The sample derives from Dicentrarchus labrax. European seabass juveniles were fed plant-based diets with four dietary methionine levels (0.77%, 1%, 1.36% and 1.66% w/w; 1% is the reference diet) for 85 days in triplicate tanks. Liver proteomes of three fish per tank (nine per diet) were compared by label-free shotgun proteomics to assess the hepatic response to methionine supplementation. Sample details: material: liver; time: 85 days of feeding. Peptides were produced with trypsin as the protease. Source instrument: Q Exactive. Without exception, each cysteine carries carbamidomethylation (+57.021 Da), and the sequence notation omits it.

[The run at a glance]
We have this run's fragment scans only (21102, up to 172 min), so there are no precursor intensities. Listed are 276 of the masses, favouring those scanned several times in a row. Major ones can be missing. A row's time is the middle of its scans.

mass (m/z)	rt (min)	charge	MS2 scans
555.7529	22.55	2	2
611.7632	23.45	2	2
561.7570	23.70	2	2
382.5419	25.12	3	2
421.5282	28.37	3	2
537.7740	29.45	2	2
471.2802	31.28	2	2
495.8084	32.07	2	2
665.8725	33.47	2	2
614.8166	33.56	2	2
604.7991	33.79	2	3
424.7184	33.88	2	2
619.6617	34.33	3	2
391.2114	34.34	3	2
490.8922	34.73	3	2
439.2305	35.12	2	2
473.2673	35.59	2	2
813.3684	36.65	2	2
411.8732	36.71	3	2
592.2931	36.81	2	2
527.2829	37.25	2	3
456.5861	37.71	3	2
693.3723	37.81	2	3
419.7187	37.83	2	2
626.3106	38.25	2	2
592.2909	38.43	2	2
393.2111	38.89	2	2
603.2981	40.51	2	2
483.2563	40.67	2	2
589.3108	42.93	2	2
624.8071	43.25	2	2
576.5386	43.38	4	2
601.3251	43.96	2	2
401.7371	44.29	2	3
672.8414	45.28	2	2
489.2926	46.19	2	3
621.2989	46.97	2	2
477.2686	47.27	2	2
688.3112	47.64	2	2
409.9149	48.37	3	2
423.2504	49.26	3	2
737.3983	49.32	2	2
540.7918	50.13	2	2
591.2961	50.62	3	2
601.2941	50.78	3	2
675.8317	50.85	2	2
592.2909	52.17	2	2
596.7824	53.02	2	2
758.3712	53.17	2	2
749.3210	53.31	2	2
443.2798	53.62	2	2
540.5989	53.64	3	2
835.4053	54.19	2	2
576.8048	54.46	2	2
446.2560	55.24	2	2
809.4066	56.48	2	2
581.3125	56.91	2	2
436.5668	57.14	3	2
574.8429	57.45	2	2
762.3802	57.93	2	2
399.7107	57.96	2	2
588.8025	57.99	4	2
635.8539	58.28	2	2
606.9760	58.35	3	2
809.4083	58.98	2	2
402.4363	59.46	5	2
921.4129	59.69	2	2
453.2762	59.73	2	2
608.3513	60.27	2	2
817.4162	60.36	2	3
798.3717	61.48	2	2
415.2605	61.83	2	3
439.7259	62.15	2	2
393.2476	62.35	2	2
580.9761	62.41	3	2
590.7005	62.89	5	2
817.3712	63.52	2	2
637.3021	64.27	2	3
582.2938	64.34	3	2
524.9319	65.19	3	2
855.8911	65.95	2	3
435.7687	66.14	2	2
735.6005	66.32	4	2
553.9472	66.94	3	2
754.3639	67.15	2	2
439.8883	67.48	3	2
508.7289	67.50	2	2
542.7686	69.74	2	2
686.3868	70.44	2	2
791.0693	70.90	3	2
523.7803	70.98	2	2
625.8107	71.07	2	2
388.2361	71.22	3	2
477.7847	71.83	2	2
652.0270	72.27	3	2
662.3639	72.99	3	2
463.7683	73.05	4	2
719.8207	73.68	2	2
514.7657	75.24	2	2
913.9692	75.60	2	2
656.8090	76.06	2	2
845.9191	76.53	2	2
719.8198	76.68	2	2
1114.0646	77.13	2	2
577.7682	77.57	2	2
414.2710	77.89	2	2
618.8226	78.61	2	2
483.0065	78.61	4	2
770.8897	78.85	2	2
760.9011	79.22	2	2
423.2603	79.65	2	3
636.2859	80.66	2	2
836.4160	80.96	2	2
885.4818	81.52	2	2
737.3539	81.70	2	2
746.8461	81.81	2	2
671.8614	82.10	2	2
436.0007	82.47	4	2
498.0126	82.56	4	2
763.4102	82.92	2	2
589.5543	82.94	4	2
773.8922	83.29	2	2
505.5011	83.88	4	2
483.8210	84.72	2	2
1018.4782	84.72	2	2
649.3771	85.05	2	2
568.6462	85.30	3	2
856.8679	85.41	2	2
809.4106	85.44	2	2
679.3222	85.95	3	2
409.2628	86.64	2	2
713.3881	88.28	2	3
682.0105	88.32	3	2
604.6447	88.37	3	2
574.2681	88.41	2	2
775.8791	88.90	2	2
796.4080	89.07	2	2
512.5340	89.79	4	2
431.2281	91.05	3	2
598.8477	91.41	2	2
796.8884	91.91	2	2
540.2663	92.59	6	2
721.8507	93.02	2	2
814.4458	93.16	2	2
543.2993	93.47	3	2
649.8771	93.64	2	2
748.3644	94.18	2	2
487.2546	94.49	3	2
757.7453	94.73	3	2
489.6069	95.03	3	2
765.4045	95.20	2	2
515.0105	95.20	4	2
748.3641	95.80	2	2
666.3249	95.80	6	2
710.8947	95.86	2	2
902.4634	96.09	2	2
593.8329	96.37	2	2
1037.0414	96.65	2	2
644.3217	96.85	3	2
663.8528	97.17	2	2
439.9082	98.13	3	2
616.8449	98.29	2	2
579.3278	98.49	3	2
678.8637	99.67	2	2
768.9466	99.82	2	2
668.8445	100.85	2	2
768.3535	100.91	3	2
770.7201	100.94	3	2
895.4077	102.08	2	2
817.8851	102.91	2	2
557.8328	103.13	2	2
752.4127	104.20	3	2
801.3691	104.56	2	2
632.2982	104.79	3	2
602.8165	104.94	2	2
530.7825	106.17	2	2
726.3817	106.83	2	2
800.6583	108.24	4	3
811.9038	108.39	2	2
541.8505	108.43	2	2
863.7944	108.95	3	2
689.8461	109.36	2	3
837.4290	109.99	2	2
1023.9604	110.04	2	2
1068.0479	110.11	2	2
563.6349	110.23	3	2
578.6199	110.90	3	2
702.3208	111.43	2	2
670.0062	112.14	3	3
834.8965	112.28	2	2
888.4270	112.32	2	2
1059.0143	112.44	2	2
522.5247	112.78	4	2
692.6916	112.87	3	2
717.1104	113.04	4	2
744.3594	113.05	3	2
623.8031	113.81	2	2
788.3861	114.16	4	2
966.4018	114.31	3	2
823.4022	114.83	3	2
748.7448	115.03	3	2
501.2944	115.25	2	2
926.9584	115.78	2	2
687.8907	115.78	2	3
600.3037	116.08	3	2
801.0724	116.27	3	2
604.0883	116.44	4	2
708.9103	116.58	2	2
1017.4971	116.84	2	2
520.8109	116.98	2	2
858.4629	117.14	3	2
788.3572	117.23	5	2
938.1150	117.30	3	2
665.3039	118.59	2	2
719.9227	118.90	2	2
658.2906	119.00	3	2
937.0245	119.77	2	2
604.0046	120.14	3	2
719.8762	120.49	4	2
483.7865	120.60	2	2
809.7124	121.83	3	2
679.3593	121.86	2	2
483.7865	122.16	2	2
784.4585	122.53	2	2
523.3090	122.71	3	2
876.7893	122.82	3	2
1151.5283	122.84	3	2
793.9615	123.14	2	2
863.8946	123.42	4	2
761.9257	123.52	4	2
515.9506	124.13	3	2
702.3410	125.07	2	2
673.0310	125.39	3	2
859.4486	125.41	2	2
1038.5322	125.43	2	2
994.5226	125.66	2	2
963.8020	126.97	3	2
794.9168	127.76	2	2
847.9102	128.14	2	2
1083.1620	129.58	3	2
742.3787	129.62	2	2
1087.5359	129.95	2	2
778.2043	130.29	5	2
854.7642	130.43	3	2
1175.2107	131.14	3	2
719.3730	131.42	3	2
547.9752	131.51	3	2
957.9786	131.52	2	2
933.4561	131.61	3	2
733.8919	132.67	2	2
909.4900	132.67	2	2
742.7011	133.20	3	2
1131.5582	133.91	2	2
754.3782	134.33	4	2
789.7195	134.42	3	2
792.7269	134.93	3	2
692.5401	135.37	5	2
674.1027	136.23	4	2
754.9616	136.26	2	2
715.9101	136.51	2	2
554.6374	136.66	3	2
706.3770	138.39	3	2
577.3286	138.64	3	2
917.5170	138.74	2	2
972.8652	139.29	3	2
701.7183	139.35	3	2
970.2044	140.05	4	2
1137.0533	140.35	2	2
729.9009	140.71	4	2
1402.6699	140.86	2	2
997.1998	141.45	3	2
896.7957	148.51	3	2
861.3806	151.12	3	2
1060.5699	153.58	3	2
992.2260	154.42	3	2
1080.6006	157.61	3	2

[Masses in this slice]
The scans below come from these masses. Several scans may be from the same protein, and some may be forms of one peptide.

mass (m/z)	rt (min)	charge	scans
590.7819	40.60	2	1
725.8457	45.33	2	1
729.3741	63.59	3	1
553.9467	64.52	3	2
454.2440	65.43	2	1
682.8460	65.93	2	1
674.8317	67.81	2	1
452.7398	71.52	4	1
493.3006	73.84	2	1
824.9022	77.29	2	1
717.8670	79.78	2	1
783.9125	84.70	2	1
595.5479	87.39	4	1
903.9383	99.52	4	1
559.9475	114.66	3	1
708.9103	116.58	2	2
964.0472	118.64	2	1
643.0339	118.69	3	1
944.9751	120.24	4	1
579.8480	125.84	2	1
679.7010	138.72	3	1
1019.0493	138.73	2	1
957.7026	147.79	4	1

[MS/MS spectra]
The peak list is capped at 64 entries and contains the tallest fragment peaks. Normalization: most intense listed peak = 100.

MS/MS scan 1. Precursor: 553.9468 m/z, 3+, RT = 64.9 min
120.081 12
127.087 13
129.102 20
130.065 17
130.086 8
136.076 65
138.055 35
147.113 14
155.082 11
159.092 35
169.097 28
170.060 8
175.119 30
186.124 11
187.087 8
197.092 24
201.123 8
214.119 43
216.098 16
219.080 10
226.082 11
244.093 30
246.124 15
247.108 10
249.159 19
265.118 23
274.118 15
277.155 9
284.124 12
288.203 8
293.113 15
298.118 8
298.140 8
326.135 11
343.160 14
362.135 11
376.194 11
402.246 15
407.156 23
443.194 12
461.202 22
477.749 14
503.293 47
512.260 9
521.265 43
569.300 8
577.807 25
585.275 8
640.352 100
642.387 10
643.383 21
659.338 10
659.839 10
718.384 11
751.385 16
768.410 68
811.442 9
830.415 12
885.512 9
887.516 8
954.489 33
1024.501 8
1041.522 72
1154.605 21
Top hit: not identified

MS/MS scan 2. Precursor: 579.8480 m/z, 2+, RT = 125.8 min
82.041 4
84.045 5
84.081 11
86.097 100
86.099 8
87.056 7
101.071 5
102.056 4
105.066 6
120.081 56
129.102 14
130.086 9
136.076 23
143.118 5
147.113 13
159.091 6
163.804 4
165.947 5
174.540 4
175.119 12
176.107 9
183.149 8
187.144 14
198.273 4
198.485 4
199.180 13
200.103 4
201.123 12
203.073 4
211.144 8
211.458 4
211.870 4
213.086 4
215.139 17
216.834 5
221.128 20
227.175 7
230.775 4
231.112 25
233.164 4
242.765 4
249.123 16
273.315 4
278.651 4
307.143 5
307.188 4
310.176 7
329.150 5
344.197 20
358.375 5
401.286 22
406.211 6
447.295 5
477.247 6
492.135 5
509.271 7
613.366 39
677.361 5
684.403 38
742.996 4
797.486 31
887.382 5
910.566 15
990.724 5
Top hit: FTLLAPDLLR
Confidence in the match: very strong
Source protein: Complement component c3b, tandem duplicate 1 (LOC127354096, A0A8C4GSL5)
Peaks accounted for:
175.119,y1
401.286,y3
613.366,y5
307.188,y5(2+)
684.403,y6
797.486,y7
910.566,y8
249.123,b2
231.112,b2-H2O
344.197,b3-H2O
221.128,a2
187.144,internal TL-CO
199.180,internal LL-CO
213.086,internal PD
215.139,internal TL
227.175,internal LL
86.097,imm(L/I)
120.081,imm(F)

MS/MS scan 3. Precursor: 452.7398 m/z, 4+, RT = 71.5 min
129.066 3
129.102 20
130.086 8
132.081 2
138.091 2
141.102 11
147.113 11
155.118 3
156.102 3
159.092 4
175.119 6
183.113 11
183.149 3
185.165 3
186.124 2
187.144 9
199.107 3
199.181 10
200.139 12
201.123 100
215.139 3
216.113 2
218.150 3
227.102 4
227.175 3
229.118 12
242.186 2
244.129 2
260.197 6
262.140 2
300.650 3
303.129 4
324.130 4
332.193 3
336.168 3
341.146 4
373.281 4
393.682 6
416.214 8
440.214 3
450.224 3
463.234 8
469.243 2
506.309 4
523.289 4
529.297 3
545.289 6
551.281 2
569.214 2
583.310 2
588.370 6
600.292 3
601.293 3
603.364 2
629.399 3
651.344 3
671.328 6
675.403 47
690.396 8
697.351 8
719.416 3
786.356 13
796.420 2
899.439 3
Top hit: DLKPENVLLDAHMNAK
Confidence in the match: very strong
Source protein: 5'-AMP-activated protein kinase catalytic subunit alpha-1 (prkaa1, A0A8C4I529)
Peaks accounted for:
147.113,y1
218.150,y2
332.193,y3
463.234,y4
600.292,y5
300.650,y5(2+)
671.328,y6
336.168,y6(2+)
786.356,y7
393.682,y7(2+)
899.439,y8
450.224,y8(2+)
229.118,b2
583.310,b5
697.351,b6
796.420,b7
129.102,y1-H2O
130.086,y1-NH3
200.139,y2-H2O
201.123,a2
199.107,internal PE-CO
199.181,internal LL-CO
227.102,internal PE
227.175,internal LL
242.186,internal LK
324.130,internal DAH
341.146,internal PEN
440.214,internal PENV
469.243,internal KPEN

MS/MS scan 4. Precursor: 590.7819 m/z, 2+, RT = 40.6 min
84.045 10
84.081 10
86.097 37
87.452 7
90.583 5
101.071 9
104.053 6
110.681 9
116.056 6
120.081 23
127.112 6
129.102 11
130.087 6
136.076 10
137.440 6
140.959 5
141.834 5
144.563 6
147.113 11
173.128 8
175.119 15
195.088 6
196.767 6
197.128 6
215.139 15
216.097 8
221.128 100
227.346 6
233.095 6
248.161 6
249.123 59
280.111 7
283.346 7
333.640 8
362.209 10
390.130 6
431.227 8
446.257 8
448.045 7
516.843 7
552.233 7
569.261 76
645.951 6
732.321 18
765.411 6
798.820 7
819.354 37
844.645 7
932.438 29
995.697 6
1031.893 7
Top hit: TFLSYPHCR
Confidence in the match: very strong
Source protein: NTR domain-containing protein (A0A8C4F0G1)
Peaks accounted for:
175.119,y1
569.261,y4
732.321,y5
819.354,y6
932.438,y7
249.123,b2
362.209,b3
552.233,y4-NH3
431.227,b4-H2O
221.128,a2
86.097,imm(L/I)
120.081,imm(F)
136.076,imm(Y)

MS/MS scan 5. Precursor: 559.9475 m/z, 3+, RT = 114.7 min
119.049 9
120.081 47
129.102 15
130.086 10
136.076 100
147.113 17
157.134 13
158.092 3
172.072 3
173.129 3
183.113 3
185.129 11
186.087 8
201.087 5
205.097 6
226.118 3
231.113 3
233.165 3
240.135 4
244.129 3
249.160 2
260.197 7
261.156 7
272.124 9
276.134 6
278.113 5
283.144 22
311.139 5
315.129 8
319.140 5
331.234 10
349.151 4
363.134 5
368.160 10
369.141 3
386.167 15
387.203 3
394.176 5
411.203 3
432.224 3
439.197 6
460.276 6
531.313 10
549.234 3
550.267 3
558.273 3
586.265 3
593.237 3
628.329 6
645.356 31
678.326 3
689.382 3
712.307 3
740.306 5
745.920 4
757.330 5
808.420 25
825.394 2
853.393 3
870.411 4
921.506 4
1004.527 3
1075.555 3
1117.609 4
Top hit: YFGAFGNLYNAEAIK
Confidence in the match: very strong
Source protein: Hemoglobin beta embryonic-2 (LOC127373149, A0A1L6V011) (or a close relative)
Peaks accounted for:
147.113,y1
260.197,y2
331.234,y3
460.276,y4
531.313,y5
645.356,y6
808.420,y7
921.506,y8
311.139,b2
368.160,b3
439.197,b4
586.265,b5
757.330,b7
870.411,b8
129.102,y1-H2O
130.086,y1-NH3
628.329,y6-NH3
740.306,b7-NH3
853.393,b8-NH3
283.144,a2
411.203,a4
558.273,a5
157.134,internal AI-CO
158.092,internal NA-CO
172.072,internal GN
185.129,internal AI
186.087,internal NA
201.087,internal AE
205.097,internal FG
272.124,internal AEA
276.134,internal FGA
278.113,internal YN
315.129,internal NAE
319.140,internal FGN
349.151,internal YNA
386.167,internal NAEA
432.224,internal FGNL
120.081,imm(F)
136.076,imm(Y)

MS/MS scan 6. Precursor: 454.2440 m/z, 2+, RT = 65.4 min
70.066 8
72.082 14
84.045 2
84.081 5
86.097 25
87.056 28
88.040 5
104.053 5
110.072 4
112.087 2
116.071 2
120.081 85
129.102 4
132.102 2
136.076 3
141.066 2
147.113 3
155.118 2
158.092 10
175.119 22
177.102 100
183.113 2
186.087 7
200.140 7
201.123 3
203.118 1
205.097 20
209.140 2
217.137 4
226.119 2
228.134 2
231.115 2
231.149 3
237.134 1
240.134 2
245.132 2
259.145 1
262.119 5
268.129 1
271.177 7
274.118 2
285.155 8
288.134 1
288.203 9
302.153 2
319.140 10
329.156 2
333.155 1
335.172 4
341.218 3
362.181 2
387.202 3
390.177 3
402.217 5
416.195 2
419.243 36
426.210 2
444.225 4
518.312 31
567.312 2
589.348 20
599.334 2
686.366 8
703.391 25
Top hit: GFNAVMLR
Confidence in the match: very strong
Source protein: Mitochondrial carnitine/acylcarnitine carrier protein (A0A8C4ERX5)
Peaks accounted for:
175.119,y1
288.203,y2
419.243,y3
518.312,y4
589.348,y5
703.391,y6
205.097,b2
319.140,b3
390.177,b4
158.092,y1-NH3
271.177,y2-NH3
402.217,y3-NH3
686.366,y6-NH3
177.102,a2
362.181,a4
186.087,internal NA
217.137,internal ML-CO
231.115,internal VM
245.132,internal ML
262.119,internal FN
285.155,internal NAV
302.153,internal AVM
333.155,internal FNA
416.195,internal NAVM
72.082,imm(V)
86.097,imm(L/I)
87.056,imm(N)
104.053,imm(M)
112.087,imm(R-NH3)
120.081,imm(F)

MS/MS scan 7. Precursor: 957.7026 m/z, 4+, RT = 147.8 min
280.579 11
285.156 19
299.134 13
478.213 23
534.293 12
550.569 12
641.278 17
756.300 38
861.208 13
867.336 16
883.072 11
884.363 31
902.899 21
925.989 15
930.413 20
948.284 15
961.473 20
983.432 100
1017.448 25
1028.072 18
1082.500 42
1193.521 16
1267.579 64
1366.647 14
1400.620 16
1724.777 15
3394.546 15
Top hit: SPNSLHYMSPDGLNQYLSALWSVGQVVQDYDTDK
Confidence in the match: strong
Source protein: Cpne1 protein (CPNE1, E6ZGF6)
Peaks accounted for:
478.213,y4
641.278,y5
756.300,y6
884.363,y7
983.432,y8
1082.500,y9
1267.579,y11
1366.647,y12
299.134,b3
930.413,b8
1017.448,b9
902.899,b16(2+)
867.336,y7-NH3
1193.521,y10-NH3
1724.777,b31-NH3(2+)
285.156,internal GLN

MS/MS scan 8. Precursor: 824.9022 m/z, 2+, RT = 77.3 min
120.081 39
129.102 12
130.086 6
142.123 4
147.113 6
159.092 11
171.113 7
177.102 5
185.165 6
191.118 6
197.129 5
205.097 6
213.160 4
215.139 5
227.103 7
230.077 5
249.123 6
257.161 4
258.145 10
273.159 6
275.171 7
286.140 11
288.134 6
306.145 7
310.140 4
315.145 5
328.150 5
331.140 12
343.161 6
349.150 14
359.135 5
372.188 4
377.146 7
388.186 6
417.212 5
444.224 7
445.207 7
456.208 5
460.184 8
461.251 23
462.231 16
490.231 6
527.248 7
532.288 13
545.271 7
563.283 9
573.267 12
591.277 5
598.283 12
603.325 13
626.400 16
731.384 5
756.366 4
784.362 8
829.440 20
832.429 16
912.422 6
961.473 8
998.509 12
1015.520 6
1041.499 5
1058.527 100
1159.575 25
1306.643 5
Top hit: LGN[Deamidated]GFTPETQAAWQK
Confidence in the match: very strong
Source protein: Hemoglobin beta embryonic-2 (LOC127373149, A0A1L6V011) (or a close relative)
Peaks accounted for:
147.113,y1
275.171,y2
461.251,y3
532.288,y4
603.325,y5
731.384,y6
832.429,y7
961.473,y8
1058.527,y9
1159.575,y10
1306.643,y11
171.113,b2
286.140,b3
343.161,b4
490.231,b5
591.277,b6
129.102,y1-H2O
130.086,y1-NH3
257.161,y2-H2O
444.224,y3-NH3
1041.499,y9-NH3
573.267,b6-H2O
258.145,a3
563.283,a6
177.102,internal GF-CO
205.097,internal GF
227.103,internal PE
230.077,internal GN[Deamidated]G
249.123,internal FT
288.134,internal GFT-H2O
306.145,internal GFT
310.140,internal TPE-H2O
315.145,internal WQ
328.150,internal TPE
372.188,internal TQAA
377.146,internal GN[Deamidated]GF
456.208,internal PETQ
527.248,internal PETQA
598.283,internal PETQAA
120.081,imm(F)
159.092,imm(W)

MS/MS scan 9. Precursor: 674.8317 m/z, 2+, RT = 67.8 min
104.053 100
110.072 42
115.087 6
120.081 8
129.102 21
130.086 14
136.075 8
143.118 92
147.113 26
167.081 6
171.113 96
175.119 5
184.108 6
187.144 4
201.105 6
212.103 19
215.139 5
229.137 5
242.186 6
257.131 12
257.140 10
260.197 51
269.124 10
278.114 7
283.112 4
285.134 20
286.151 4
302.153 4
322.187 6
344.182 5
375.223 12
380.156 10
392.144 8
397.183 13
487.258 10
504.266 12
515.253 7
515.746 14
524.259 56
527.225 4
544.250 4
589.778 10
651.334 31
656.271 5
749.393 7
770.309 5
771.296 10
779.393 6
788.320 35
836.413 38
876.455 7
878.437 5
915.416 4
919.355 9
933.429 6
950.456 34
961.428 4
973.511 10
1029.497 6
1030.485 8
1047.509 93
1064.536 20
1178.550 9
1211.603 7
Top hit: AVMPNGQFEDLK
Confidence in the match: very strong
Source protein: thioredoxin-dependent peroxiredoxin (A0A8J9S2M9)
Peaks accounted for:
147.113,y1
260.197,y2
375.223,y3
504.266,y4
651.334,y5
779.393,y6
836.413,y7
950.456,y8
1047.509,y9
524.259,y9(2+)
1178.550,y10
589.778,y10(2+)
171.113,b2
302.153,b3
129.102,y1-H2O
130.086,y1-NH3
242.186,y2-H2O
933.429,y8-NH3
1029.497,y9-H2O
1030.485,y9-NH3
515.253,y9-H2O(2+)
515.746,y9-NH3(2+)
143.118,a2
184.108,internal PN-CO
212.103,internal PN
269.124,internal PNG
392.144,internal FED
397.183,internal PNGQ
544.250,internal PNGQF
104.053,imm(M)
120.081,imm(F)

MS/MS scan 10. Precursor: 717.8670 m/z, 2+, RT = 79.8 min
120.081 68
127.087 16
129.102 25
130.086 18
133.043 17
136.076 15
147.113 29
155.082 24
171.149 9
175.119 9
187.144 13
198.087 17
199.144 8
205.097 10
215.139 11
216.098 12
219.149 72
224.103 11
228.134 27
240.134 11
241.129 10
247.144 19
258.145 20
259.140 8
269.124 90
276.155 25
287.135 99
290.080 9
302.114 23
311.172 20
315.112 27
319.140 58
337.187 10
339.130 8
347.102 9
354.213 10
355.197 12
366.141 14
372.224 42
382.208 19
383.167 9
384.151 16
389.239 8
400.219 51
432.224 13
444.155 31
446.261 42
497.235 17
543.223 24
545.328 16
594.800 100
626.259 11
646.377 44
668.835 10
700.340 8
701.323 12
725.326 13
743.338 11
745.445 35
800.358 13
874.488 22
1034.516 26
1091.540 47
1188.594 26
Top hit: VFPGCEVTVGIEK
Confidence in the match: very strong
Source protein: Zgc:162944 (zgc:162944, A0A8P4FWI3)
Peaks accounted for:
147.113,y1
276.155,y2
389.239,y3
446.261,y4
545.328,y5
646.377,y6
745.445,y7
874.488,y8
1034.516,y9
1091.540,y10
1188.594,y11
594.800,y11(2+)
247.144,b2
129.102,y1-H2O
130.086,y1-NH3
258.145,y2-H2O
219.149,a2
315.112,internal PGC
347.102,internal GCE
444.155,internal PGCE
543.223,internal PGCEV
120.081,imm(F)
133.043,imm(C(cam))

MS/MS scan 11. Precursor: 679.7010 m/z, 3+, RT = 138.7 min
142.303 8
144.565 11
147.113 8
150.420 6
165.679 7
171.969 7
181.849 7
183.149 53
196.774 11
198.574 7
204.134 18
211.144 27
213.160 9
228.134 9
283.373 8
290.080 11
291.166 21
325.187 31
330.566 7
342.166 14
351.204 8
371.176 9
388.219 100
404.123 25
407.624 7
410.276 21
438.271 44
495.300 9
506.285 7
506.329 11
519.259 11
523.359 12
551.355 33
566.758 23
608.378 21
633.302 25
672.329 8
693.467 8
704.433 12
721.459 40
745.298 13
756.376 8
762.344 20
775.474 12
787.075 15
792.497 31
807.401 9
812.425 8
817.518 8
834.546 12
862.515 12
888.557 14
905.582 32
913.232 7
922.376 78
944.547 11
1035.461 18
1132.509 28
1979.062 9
Top hit: LPINIIGLAPLCENMPSGK
Confidence in the match: very strong
Source protein: Cytosol aminopeptidase (lap3, A0A8P4GE50)
Peaks accounted for:
147.113,y1
204.134,y2
291.166,y3
388.219,y4
519.259,y5
633.302,y6
762.344,y7
922.376,y8
1035.461,y9
1132.509,y10
566.758,y10(2+)
211.144,b2
438.271,b4
551.355,b5
721.459,b7
834.546,b8
905.582,b9
704.433,b7-NH3
817.518,b8-NH3
888.557,b9-NH3
183.149,a2
410.276,a4
523.359,a5
693.467,a7
228.134,internal IN
290.080,internal CE
325.187,internal PIN
371.176,internal PLC
404.123,internal CEN
608.378,internal PINIIG
745.298,internal PLCENM

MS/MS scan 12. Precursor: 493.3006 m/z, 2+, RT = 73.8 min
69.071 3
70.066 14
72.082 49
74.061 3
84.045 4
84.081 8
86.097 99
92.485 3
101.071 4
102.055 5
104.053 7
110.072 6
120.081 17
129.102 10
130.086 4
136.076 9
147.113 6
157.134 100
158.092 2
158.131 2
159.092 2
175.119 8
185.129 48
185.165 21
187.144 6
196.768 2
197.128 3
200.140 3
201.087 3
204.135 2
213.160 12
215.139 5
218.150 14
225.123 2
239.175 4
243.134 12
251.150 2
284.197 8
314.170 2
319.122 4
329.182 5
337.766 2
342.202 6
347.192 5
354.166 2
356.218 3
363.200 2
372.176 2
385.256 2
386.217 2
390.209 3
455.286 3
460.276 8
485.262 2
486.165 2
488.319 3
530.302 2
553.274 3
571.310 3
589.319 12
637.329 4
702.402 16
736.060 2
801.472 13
Top hit: AIVLELEAK
Confidence in the match: very strong
Source protein: Cpne1 protein (CPNE1, E6ZGF6)
Peaks accounted for:
147.113,y1
218.150,y2
347.192,y3
460.276,y4
589.319,y5
702.402,y6
801.472,y7
185.129,b2
284.197,b3
129.102,y1-H2O
130.086,y1-NH3
200.140,y2-H2O
329.182,y3-H2O
571.310,y5-H2O
157.134,a2
185.165,internal IV-CO
201.087,internal EA
213.160,internal IV
215.139,internal LE-CO
225.123,internal LE-H2O
243.134,internal LE
314.170,internal LEA
342.202,internal VLE
354.166,internal ELE-H2O
356.218,internal LEL
372.176,internal ELE
455.286,internal IVLE
485.262,internal LELE
72.082,imm(V)
84.045,imm(E-H2O)
84.081,imm(K-NH3)
86.097,imm(L/I)
102.055,imm(E)

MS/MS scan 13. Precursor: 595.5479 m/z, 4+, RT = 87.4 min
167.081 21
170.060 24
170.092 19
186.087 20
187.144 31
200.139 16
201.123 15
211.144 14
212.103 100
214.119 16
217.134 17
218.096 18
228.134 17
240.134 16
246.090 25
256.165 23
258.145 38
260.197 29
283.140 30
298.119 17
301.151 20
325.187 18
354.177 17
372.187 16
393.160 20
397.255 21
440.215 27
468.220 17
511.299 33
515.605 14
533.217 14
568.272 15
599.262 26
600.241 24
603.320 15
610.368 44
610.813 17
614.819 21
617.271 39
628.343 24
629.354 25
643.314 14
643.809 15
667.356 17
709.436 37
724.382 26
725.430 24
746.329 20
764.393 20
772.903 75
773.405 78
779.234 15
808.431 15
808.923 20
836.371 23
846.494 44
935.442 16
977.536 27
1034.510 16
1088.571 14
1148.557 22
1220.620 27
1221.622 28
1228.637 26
Top hit: GGASVNMFAPNIDQMHVVNHLK
Confidence in the match: very strong
Source protein: Zgc:162944 (zgc:162944, A0A8P4FWI3)
Peaks accounted for:
260.197,y2
397.255,y3
511.299,y4
610.368,y5
709.436,y6
846.494,y7
977.536,y8
1220.620,y10
610.813,y10(2+)
667.356,y11(2+)
724.382,y12(2+)
772.903,y13(2+)
515.605,y13(3+)
186.087,b3
372.187,b5
617.271,b7
1088.571,y9-NH3
764.393,y13-NH3(2+)
354.177,b5-H2O
468.220,b6-H2O
599.262,b7-H2O
600.241,b7-NH3
746.329,b8-H2O
200.139,internal NI-CO
212.103,internal PN
214.119,internal VN
218.096,internal NM-CO
228.134,internal NI
240.134,internal ASV-H2O
246.090,internal NM
258.145,internal ASV
283.140,internal APN
301.151,internal SVN
325.187,internal PNI
393.160,internal NMF
440.215,internal PNID
568.272,internal PNIDQ
773.405,y13(2+) 13C
1221.622,y10 13C

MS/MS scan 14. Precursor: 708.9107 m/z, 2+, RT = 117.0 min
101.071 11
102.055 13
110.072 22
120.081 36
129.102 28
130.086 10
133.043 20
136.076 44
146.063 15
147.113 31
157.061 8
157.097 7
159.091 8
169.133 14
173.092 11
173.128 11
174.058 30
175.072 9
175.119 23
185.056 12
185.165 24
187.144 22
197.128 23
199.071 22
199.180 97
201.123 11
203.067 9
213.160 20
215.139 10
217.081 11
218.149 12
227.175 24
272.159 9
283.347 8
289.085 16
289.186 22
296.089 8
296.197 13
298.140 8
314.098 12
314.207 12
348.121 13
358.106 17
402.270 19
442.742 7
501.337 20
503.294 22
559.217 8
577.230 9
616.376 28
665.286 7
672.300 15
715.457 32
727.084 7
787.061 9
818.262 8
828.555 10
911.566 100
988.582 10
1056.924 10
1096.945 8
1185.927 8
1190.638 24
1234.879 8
Top hit: LLSDCLTIVIAAK
Confidence in the match: very strong
Source protein: Hemoglobin beta embryonic-2 (LOC127373149, A0A1L6V011) (or a close relative)
Peaks accounted for:
147.113,y1
218.149,y2
289.186,y3
402.270,y4
501.337,y5
828.555,y8
988.582,y9
1190.638,y11
227.175,b2
314.207,b3
129.102,y1-H2O
130.086,y1-NH3
201.123,y2-NH3
272.159,y3-NH3
296.197,b3-H2O
199.180,a2
133.043,imm(C(cam))

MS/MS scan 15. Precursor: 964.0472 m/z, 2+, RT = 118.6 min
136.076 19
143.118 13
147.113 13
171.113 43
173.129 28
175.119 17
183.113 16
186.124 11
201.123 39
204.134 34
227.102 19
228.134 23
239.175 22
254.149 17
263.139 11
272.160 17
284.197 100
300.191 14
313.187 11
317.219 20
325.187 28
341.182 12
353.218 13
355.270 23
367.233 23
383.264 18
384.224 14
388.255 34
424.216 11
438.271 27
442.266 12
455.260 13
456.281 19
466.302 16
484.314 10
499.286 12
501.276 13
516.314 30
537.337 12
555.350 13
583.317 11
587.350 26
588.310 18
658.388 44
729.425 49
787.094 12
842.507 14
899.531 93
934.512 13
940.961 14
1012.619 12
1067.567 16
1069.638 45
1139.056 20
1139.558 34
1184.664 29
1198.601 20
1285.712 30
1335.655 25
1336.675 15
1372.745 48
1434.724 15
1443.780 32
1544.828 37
Top hit: VAIVTASTDGIGLAAAQALGK
Confidence in the match: very strong
Source protein: Dehydrogenase/reductase (SDR family) member 4 (A0A8C4GKD3)
Peaks accounted for:
147.113,y1
204.134,y2
317.219,y3
388.255,y4
516.314,y5
587.350,y6
658.388,y7
729.425,y8
842.507,y9
899.531,y10
1012.619,y11
1069.638,y12
1184.664,y13
1285.712,y14
1372.745,y15
1443.780,y16
1544.828,y17
171.113,b2
284.197,b3
383.264,b4
484.314,b5
555.350,b6
186.124,y2-H2O
300.191,y3-NH3
499.286,y5-NH3
466.302,b5-H2O
537.337,b6-H2O
1067.567,b12-H2O
143.118,a2
355.270,a4
173.129,internal VT-CO
183.113,internal VT-H2O
201.123,internal VT
228.134,internal GIG
254.149,internal VTA-H2O
272.160,internal VTA
313.187,internal QAL
384.224,internal AQAL

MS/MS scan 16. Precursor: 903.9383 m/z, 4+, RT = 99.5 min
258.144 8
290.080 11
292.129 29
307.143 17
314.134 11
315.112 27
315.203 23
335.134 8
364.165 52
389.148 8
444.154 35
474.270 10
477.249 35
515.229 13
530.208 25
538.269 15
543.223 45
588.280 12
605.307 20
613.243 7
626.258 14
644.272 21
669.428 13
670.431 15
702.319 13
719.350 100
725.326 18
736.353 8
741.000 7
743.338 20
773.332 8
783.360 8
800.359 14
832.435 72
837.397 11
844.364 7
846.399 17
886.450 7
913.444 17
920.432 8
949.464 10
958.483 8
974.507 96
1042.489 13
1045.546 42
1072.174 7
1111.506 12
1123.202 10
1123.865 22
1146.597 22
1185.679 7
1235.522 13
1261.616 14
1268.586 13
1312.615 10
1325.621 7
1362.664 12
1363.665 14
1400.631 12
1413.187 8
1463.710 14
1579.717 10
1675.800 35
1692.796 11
Top hit: VFPGCEVTVGIEKDDKYPDTTDTAAAINQLGCK
Confidence in the match: strong
Source protein: Zgc:162944 (zgc:162944, A0A8P4FWI3)
Peaks accounted for:
307.143,y2
364.165,y3
477.249,y4
605.307,y5
719.350,y6
832.435,y7
974.507,y9
1045.546,y10
1146.597,y11
1261.616,y12
1362.664,y13
1463.710,y14
1675.800,y16
1312.615,y24(2+)
588.280,y5-NH3
702.319,y6-NH3
886.450,y8-NH3
258.144,internal EK
290.080,internal CE
314.134,internal PDT
315.112,internal PGC
389.148,internal CEV
444.154,internal PGCE
530.208,internal PDTTD
543.223,internal PGCEV
644.272,internal PGCEVT
1363.665,y13 13C

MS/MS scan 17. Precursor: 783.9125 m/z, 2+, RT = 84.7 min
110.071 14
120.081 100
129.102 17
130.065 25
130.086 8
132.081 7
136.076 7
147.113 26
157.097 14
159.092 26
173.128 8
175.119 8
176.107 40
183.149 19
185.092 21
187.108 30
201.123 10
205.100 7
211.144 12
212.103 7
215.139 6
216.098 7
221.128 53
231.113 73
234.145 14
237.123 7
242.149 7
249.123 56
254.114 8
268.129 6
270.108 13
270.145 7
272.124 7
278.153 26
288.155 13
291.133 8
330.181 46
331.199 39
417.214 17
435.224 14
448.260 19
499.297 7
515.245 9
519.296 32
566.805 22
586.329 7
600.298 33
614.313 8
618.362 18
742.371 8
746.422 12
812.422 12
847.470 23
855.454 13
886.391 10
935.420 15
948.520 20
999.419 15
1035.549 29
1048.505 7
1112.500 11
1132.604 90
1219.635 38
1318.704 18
Top hit: FTVSPSTTQVAGIMK
Confidence in the match: very strong
Source protein: F-actin-capping protein subunit alpha (A0A8C4HZ21)
Peaks accounted for:
147.113,y1
278.153,y2
448.260,y4
519.296,y5
618.362,y6
746.422,y7
847.470,y8
948.520,y9
1035.549,y10
1132.604,y11
566.805,y11(2+)
1219.635,y12
1318.704,y13
249.123,b2
435.224,b4
129.102,y1-H2O
130.086,y1-NH3
231.113,b2-H2O
330.181,b3-H2O
417.214,b4-H2O
221.128,a2
157.097,internal SP-CO
173.128,internal TV-CO
185.092,internal SP
187.108,internal VS
201.123,internal TV
242.149,internal AGI
254.114,internal SPS-H2O
270.145,internal TVS-H2O
272.124,internal SPS
288.155,internal TVS
515.245,internal PSTTQ
614.313,internal PSTTQV
120.081,imm(F)

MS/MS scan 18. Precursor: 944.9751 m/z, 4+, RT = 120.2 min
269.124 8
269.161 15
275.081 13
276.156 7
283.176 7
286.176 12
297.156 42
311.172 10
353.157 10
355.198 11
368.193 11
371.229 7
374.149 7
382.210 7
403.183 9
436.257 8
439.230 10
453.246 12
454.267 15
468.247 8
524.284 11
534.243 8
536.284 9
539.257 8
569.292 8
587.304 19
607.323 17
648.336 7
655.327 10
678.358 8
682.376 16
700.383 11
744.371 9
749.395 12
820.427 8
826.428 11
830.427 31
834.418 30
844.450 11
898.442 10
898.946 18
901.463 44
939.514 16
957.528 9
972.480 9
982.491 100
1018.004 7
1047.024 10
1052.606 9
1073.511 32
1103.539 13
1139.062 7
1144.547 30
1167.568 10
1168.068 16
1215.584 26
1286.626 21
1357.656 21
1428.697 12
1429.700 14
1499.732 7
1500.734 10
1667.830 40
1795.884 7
Top hit: unassigned

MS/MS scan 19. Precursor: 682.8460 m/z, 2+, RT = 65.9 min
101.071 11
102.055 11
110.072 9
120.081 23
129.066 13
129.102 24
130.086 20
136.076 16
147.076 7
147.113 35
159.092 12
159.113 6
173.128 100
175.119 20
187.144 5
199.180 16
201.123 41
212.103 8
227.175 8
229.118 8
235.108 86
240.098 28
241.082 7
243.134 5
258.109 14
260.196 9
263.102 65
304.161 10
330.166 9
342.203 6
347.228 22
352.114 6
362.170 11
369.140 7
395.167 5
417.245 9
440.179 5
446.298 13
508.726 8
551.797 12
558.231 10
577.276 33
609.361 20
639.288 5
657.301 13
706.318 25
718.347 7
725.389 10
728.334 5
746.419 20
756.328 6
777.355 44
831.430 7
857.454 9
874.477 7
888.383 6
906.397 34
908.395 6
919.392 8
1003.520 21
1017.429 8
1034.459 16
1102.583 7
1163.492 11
Top hit: DFVEQHYVSLK
Confidence in the match: very strong
Source protein: NADH dehydrogenase [ubiquinone] 1 alpha subcomplex subunit 2 (ndufa2, A0A8P4GIL4)
Peaks accounted for:
147.113,y1
260.196,y2
347.228,y3
446.298,y4
609.361,y5
746.419,y6
874.477,y7
1003.520,y8
1102.583,y9
551.797,y9(2+)
263.102,b2
362.170,b3
756.328,b6
919.392,b7
129.102,y1-H2O
130.086,y1-NH3
857.454,y7-NH3
235.108,a2
728.334,a6
395.167,internal EQH
558.231,internal EQHY
101.071,imm(Q)
102.055,imm(E)
110.072,imm(H)
120.081,imm(F)
136.076,imm(Y)
Probably mixed in: SLEQEAECLER, 2+, precursor 682.31. Ions: y1 175.119, b2 201.123, y2 304.161, b3 330.166, y3 417.245, y4 577.276, y5 706.318, y6 777.355, y7 906.397, y8 1034.459, y9 1163.492

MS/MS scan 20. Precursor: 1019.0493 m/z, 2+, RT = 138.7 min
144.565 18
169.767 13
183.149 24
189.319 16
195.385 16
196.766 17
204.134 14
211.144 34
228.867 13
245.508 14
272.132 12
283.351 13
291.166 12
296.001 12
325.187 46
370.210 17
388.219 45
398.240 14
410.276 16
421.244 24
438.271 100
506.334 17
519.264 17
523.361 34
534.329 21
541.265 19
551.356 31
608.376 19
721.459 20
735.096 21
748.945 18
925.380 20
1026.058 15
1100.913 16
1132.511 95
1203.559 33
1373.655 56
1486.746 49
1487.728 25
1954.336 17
The same neutral mass as scan 11, in a different charge state and at about the same time. Shared peaks include scan 11's b4, b5, b7, y2, y3, y4, y5 and y10.
Top hit: LPINIIGLAPLCENMPSGK
Confidence in the match: very strong
Source protein: Cytosol aminopeptidase (lap3, A0A8P4GE50)
Peaks accounted for:
204.134,y2
291.166,y3
388.219,y4
519.264,y5
1132.511,y10
1203.559,y11
1373.655,y13
1486.746,y14
211.144,b2
438.271,b4
551.356,b5
721.459,b7
370.210,y4-H2O
421.244,b4-NH3
534.329,b5-NH3
183.149,a2
410.276,a4
523.361,a5
325.187,internal PIN
398.240,internal NIIG
608.376,internal PINIIG

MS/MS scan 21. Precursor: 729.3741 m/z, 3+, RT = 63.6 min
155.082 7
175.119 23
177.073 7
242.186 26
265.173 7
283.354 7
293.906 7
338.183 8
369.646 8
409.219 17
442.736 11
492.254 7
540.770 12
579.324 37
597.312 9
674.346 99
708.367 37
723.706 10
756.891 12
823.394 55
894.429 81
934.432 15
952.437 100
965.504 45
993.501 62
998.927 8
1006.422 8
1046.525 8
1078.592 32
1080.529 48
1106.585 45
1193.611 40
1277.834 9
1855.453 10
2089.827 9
Top hit: RTISTDYGVLKEDEGIAYR
Confidence in the match: very strong
Source protein: thioredoxin-dependent peroxiredoxin (A0A8J9S2M9)
Peaks accounted for:
175.119,y1
338.183,y2
409.219,y3
579.324,y5
708.367,y6
823.394,y7
952.437,y8
1080.529,y9
540.770,y9(2+)
1193.611,y10
597.312,y10(2+)
756.891,y13(2+)
674.346,b6
894.429,b8
993.501,b9
1106.585,b10
934.432,y8-H2O
965.504,a9
1078.592,a10
723.706,prec-NH3(3+)
242.186,internal LK

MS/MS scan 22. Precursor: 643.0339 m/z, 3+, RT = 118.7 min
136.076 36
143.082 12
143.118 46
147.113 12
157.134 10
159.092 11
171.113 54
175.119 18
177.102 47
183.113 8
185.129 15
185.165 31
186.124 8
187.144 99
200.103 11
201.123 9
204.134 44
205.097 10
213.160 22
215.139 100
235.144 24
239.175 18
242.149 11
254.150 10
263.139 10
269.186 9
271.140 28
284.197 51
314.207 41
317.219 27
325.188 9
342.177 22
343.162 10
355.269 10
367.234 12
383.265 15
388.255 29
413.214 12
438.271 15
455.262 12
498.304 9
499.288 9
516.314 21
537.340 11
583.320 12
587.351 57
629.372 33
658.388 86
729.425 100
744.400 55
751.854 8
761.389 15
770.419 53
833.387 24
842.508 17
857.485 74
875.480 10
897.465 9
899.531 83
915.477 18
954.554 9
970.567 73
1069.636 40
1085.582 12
The same neutral mass as scan 15, in a different charge state and at about the same time. Shared peaks include scan 15's y4, y5, y6, y7, y8, y9, y10 and y12.
Top hit: VAIVTASTDGIGLAAAQALGK
Confidence in the match: very strong
Source protein: Dehydrogenase/reductase (SDR family) member 4 (A0A8C4GKD3)
Peaks accounted for:
147.113,y1
204.134,y2
317.219,y3
388.255,y4
516.314,y5
587.351,y6
658.388,y7
729.425,y8
842.508,y9
899.531,y10
1069.636,y12
171.113,b2
284.197,b3
383.265,b4
915.477,b10
1085.582,b12
186.124,y2-H2O
499.288,y5-NH3
537.340,b6-H2O
897.465,b10-H2O
143.118,a2
355.269,a4
143.082,internal AA
157.134,internal AI-CO
183.113,internal VT-H2O
185.129,internal AI
185.165,internal IV-CO
200.103,internal AQ
201.123,internal VT
213.160,internal IV
242.149,internal GLA
271.140,internal AAQ
342.177,internal AAAQ
343.162,internal DGIG
Probably mixed in: TLVLLDNLNIR, 2+, precursor 642.39. Ions: y1 175.119, b2 215.139, b3 314.207, y5 629.372, y6 744.400, y7 857.485, y8 970.567

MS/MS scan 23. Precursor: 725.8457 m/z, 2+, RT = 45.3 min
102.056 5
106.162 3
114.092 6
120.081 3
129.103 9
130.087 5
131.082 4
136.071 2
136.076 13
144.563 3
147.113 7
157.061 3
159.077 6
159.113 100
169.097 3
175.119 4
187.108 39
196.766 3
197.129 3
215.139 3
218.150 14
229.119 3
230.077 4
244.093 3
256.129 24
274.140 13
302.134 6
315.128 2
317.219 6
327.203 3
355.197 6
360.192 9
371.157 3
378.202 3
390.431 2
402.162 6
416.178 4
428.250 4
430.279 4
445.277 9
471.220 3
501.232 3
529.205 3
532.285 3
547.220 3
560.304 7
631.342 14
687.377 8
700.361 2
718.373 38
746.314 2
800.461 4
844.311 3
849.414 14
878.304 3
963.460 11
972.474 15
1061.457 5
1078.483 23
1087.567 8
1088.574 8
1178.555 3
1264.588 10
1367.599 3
Top hit: SVSVDNMSADQVAK
Confidence in the match: very strong
Source protein: NADH dehydrogenase [ubiquinone] 1 alpha subcomplex subunit 2 (ndufa2, A0A8P4GIL4)
Peaks accounted for:
147.113,y1
218.150,y2
317.219,y3
445.277,y4
560.304,y5
631.342,y6
718.373,y7
849.414,y8
963.460,y9
1078.483,y10
1264.588,y12
187.108,b2
274.140,b3
129.103,y1-H2O
130.087,y1-NH3
428.250,y4-NH3
700.361,y7-H2O
1061.457,y10-NH3
169.097,b2-H2O
256.129,b3-H2O
355.197,b4-H2O
159.113,a2
131.082,internal SA-CO
159.077,internal SA
230.077,internal DN
244.093,internal DQ
302.134,internal SVD
315.128,internal ADQ
402.162,internal SADQ
416.178,internal SVDN

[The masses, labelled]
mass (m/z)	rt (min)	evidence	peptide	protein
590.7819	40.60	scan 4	TFLSYPHCR	NTR domain-containing protein (A0A8C4F0G1)
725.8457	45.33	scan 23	SVSVDNMSADQVAK	ndufa2
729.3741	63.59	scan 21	RTISTDYGVLKEDEGIAYR	thioredoxin-dependent peroxiredoxin (A0A8J9S2M9)
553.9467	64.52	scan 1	unassigned	-
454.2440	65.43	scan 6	GFNAVMLR	Mitochondrial carnitine/acylcarnitine carrier protein (A0A8C4ERX5)
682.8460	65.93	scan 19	DFVEQHYVSLK	ndufa2
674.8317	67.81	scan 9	AVMPNGQFEDLK	thioredoxin-dependent peroxiredoxin (A0A8J9S2M9)
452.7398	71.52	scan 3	DLKPENVLLDAHMNAK	prkaa1
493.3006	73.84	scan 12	AIVLELEAK	CPNE1
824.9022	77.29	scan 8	LGN[Deamidated]GFTPETQAAWQK	Hemoglobin beta embryonic-2 (A0A1L6V011) (or a close relative)
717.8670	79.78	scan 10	VFPGCEVTVGIEK	Zgc:162944 (A0A8P4FWI3)
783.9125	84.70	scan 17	FTVSPSTTQVAGIMK	F-actin-capping protein subunit alpha (A0A8C4HZ21)
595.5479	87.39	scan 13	GGASVNMFAPNIDQMHVVNHLK	Zgc:162944 (A0A8P4FWI3)
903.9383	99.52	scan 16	VFPGCEVTVGIEKDDKYPDTTDTAAAINQLGCK	Zgc:162944 (A0A8P4FWI3)
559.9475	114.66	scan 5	YFGAFGNLYNAEAIK	Hemoglobin beta embryonic-2 (A0A1L6V011) (or a close relative)
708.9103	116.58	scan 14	LLSDCLTIVIAAK	Hemoglobin beta embryonic-2 (A0A1L6V011) (or a close relative)
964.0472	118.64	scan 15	VAIVTASTDGIGLAAAQALGK	Dehydrogenase/reductase (SDR family) member 4 (A0A8C4GKD3)
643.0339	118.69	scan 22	VAIVTASTDGIGLAAAQALGK	Dehydrogenase/reductase (SDR family) member 4 (A0A8C4GKD3)
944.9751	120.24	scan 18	unassigned	-
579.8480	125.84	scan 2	FTLLAPDLLR	Complement component c3b, tandem duplicate 1 (A0A8C4GSL5)
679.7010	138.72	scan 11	LPINIIGLAPLCENMPSGK	lap3
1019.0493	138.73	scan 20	LPINIIGLAPLCENMPSGK	lap3
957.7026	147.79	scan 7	SPNSLHYMSPDGLNQYLSALWSVGQVVQDYDTDK	CPNE1

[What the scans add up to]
- Scans 5, 8 and 14: 3 peptides of Hemoglobin beta embryonic-2 (LOC127373149, A0A1L6V011). These scans cover residues 42-56 and 106-133 of its 147 residues.
- Scans 7 and 12: 2 peptides of Cpne1 protein (CPNE1, E6ZGF6). These scans cover residues 11-19 and 178-211 of its 407 residues.
- Scans 9 and 21: 2 peptides of thioredoxin-dependent peroxiredoxin (A0A8J9S2M9). These scans cover residues 19-30 and 110-128 of its 198 residues.
- Scans 10, 13 and 16: 3 peptides of Zgc:162944 (zgc:162944, A0A8P4FWI3). These scans cover residues 62-83 and 174-206 of its 253 residues.
- Scans 19 and 23: 2 peptides of NADH dehydrogenase [ubiquinone] 1 alpha subcomplex subunit 2 (ndufa2, A0A8P4GIL4). These scans cover residues 36-46 and 77-90 of its 100 residues.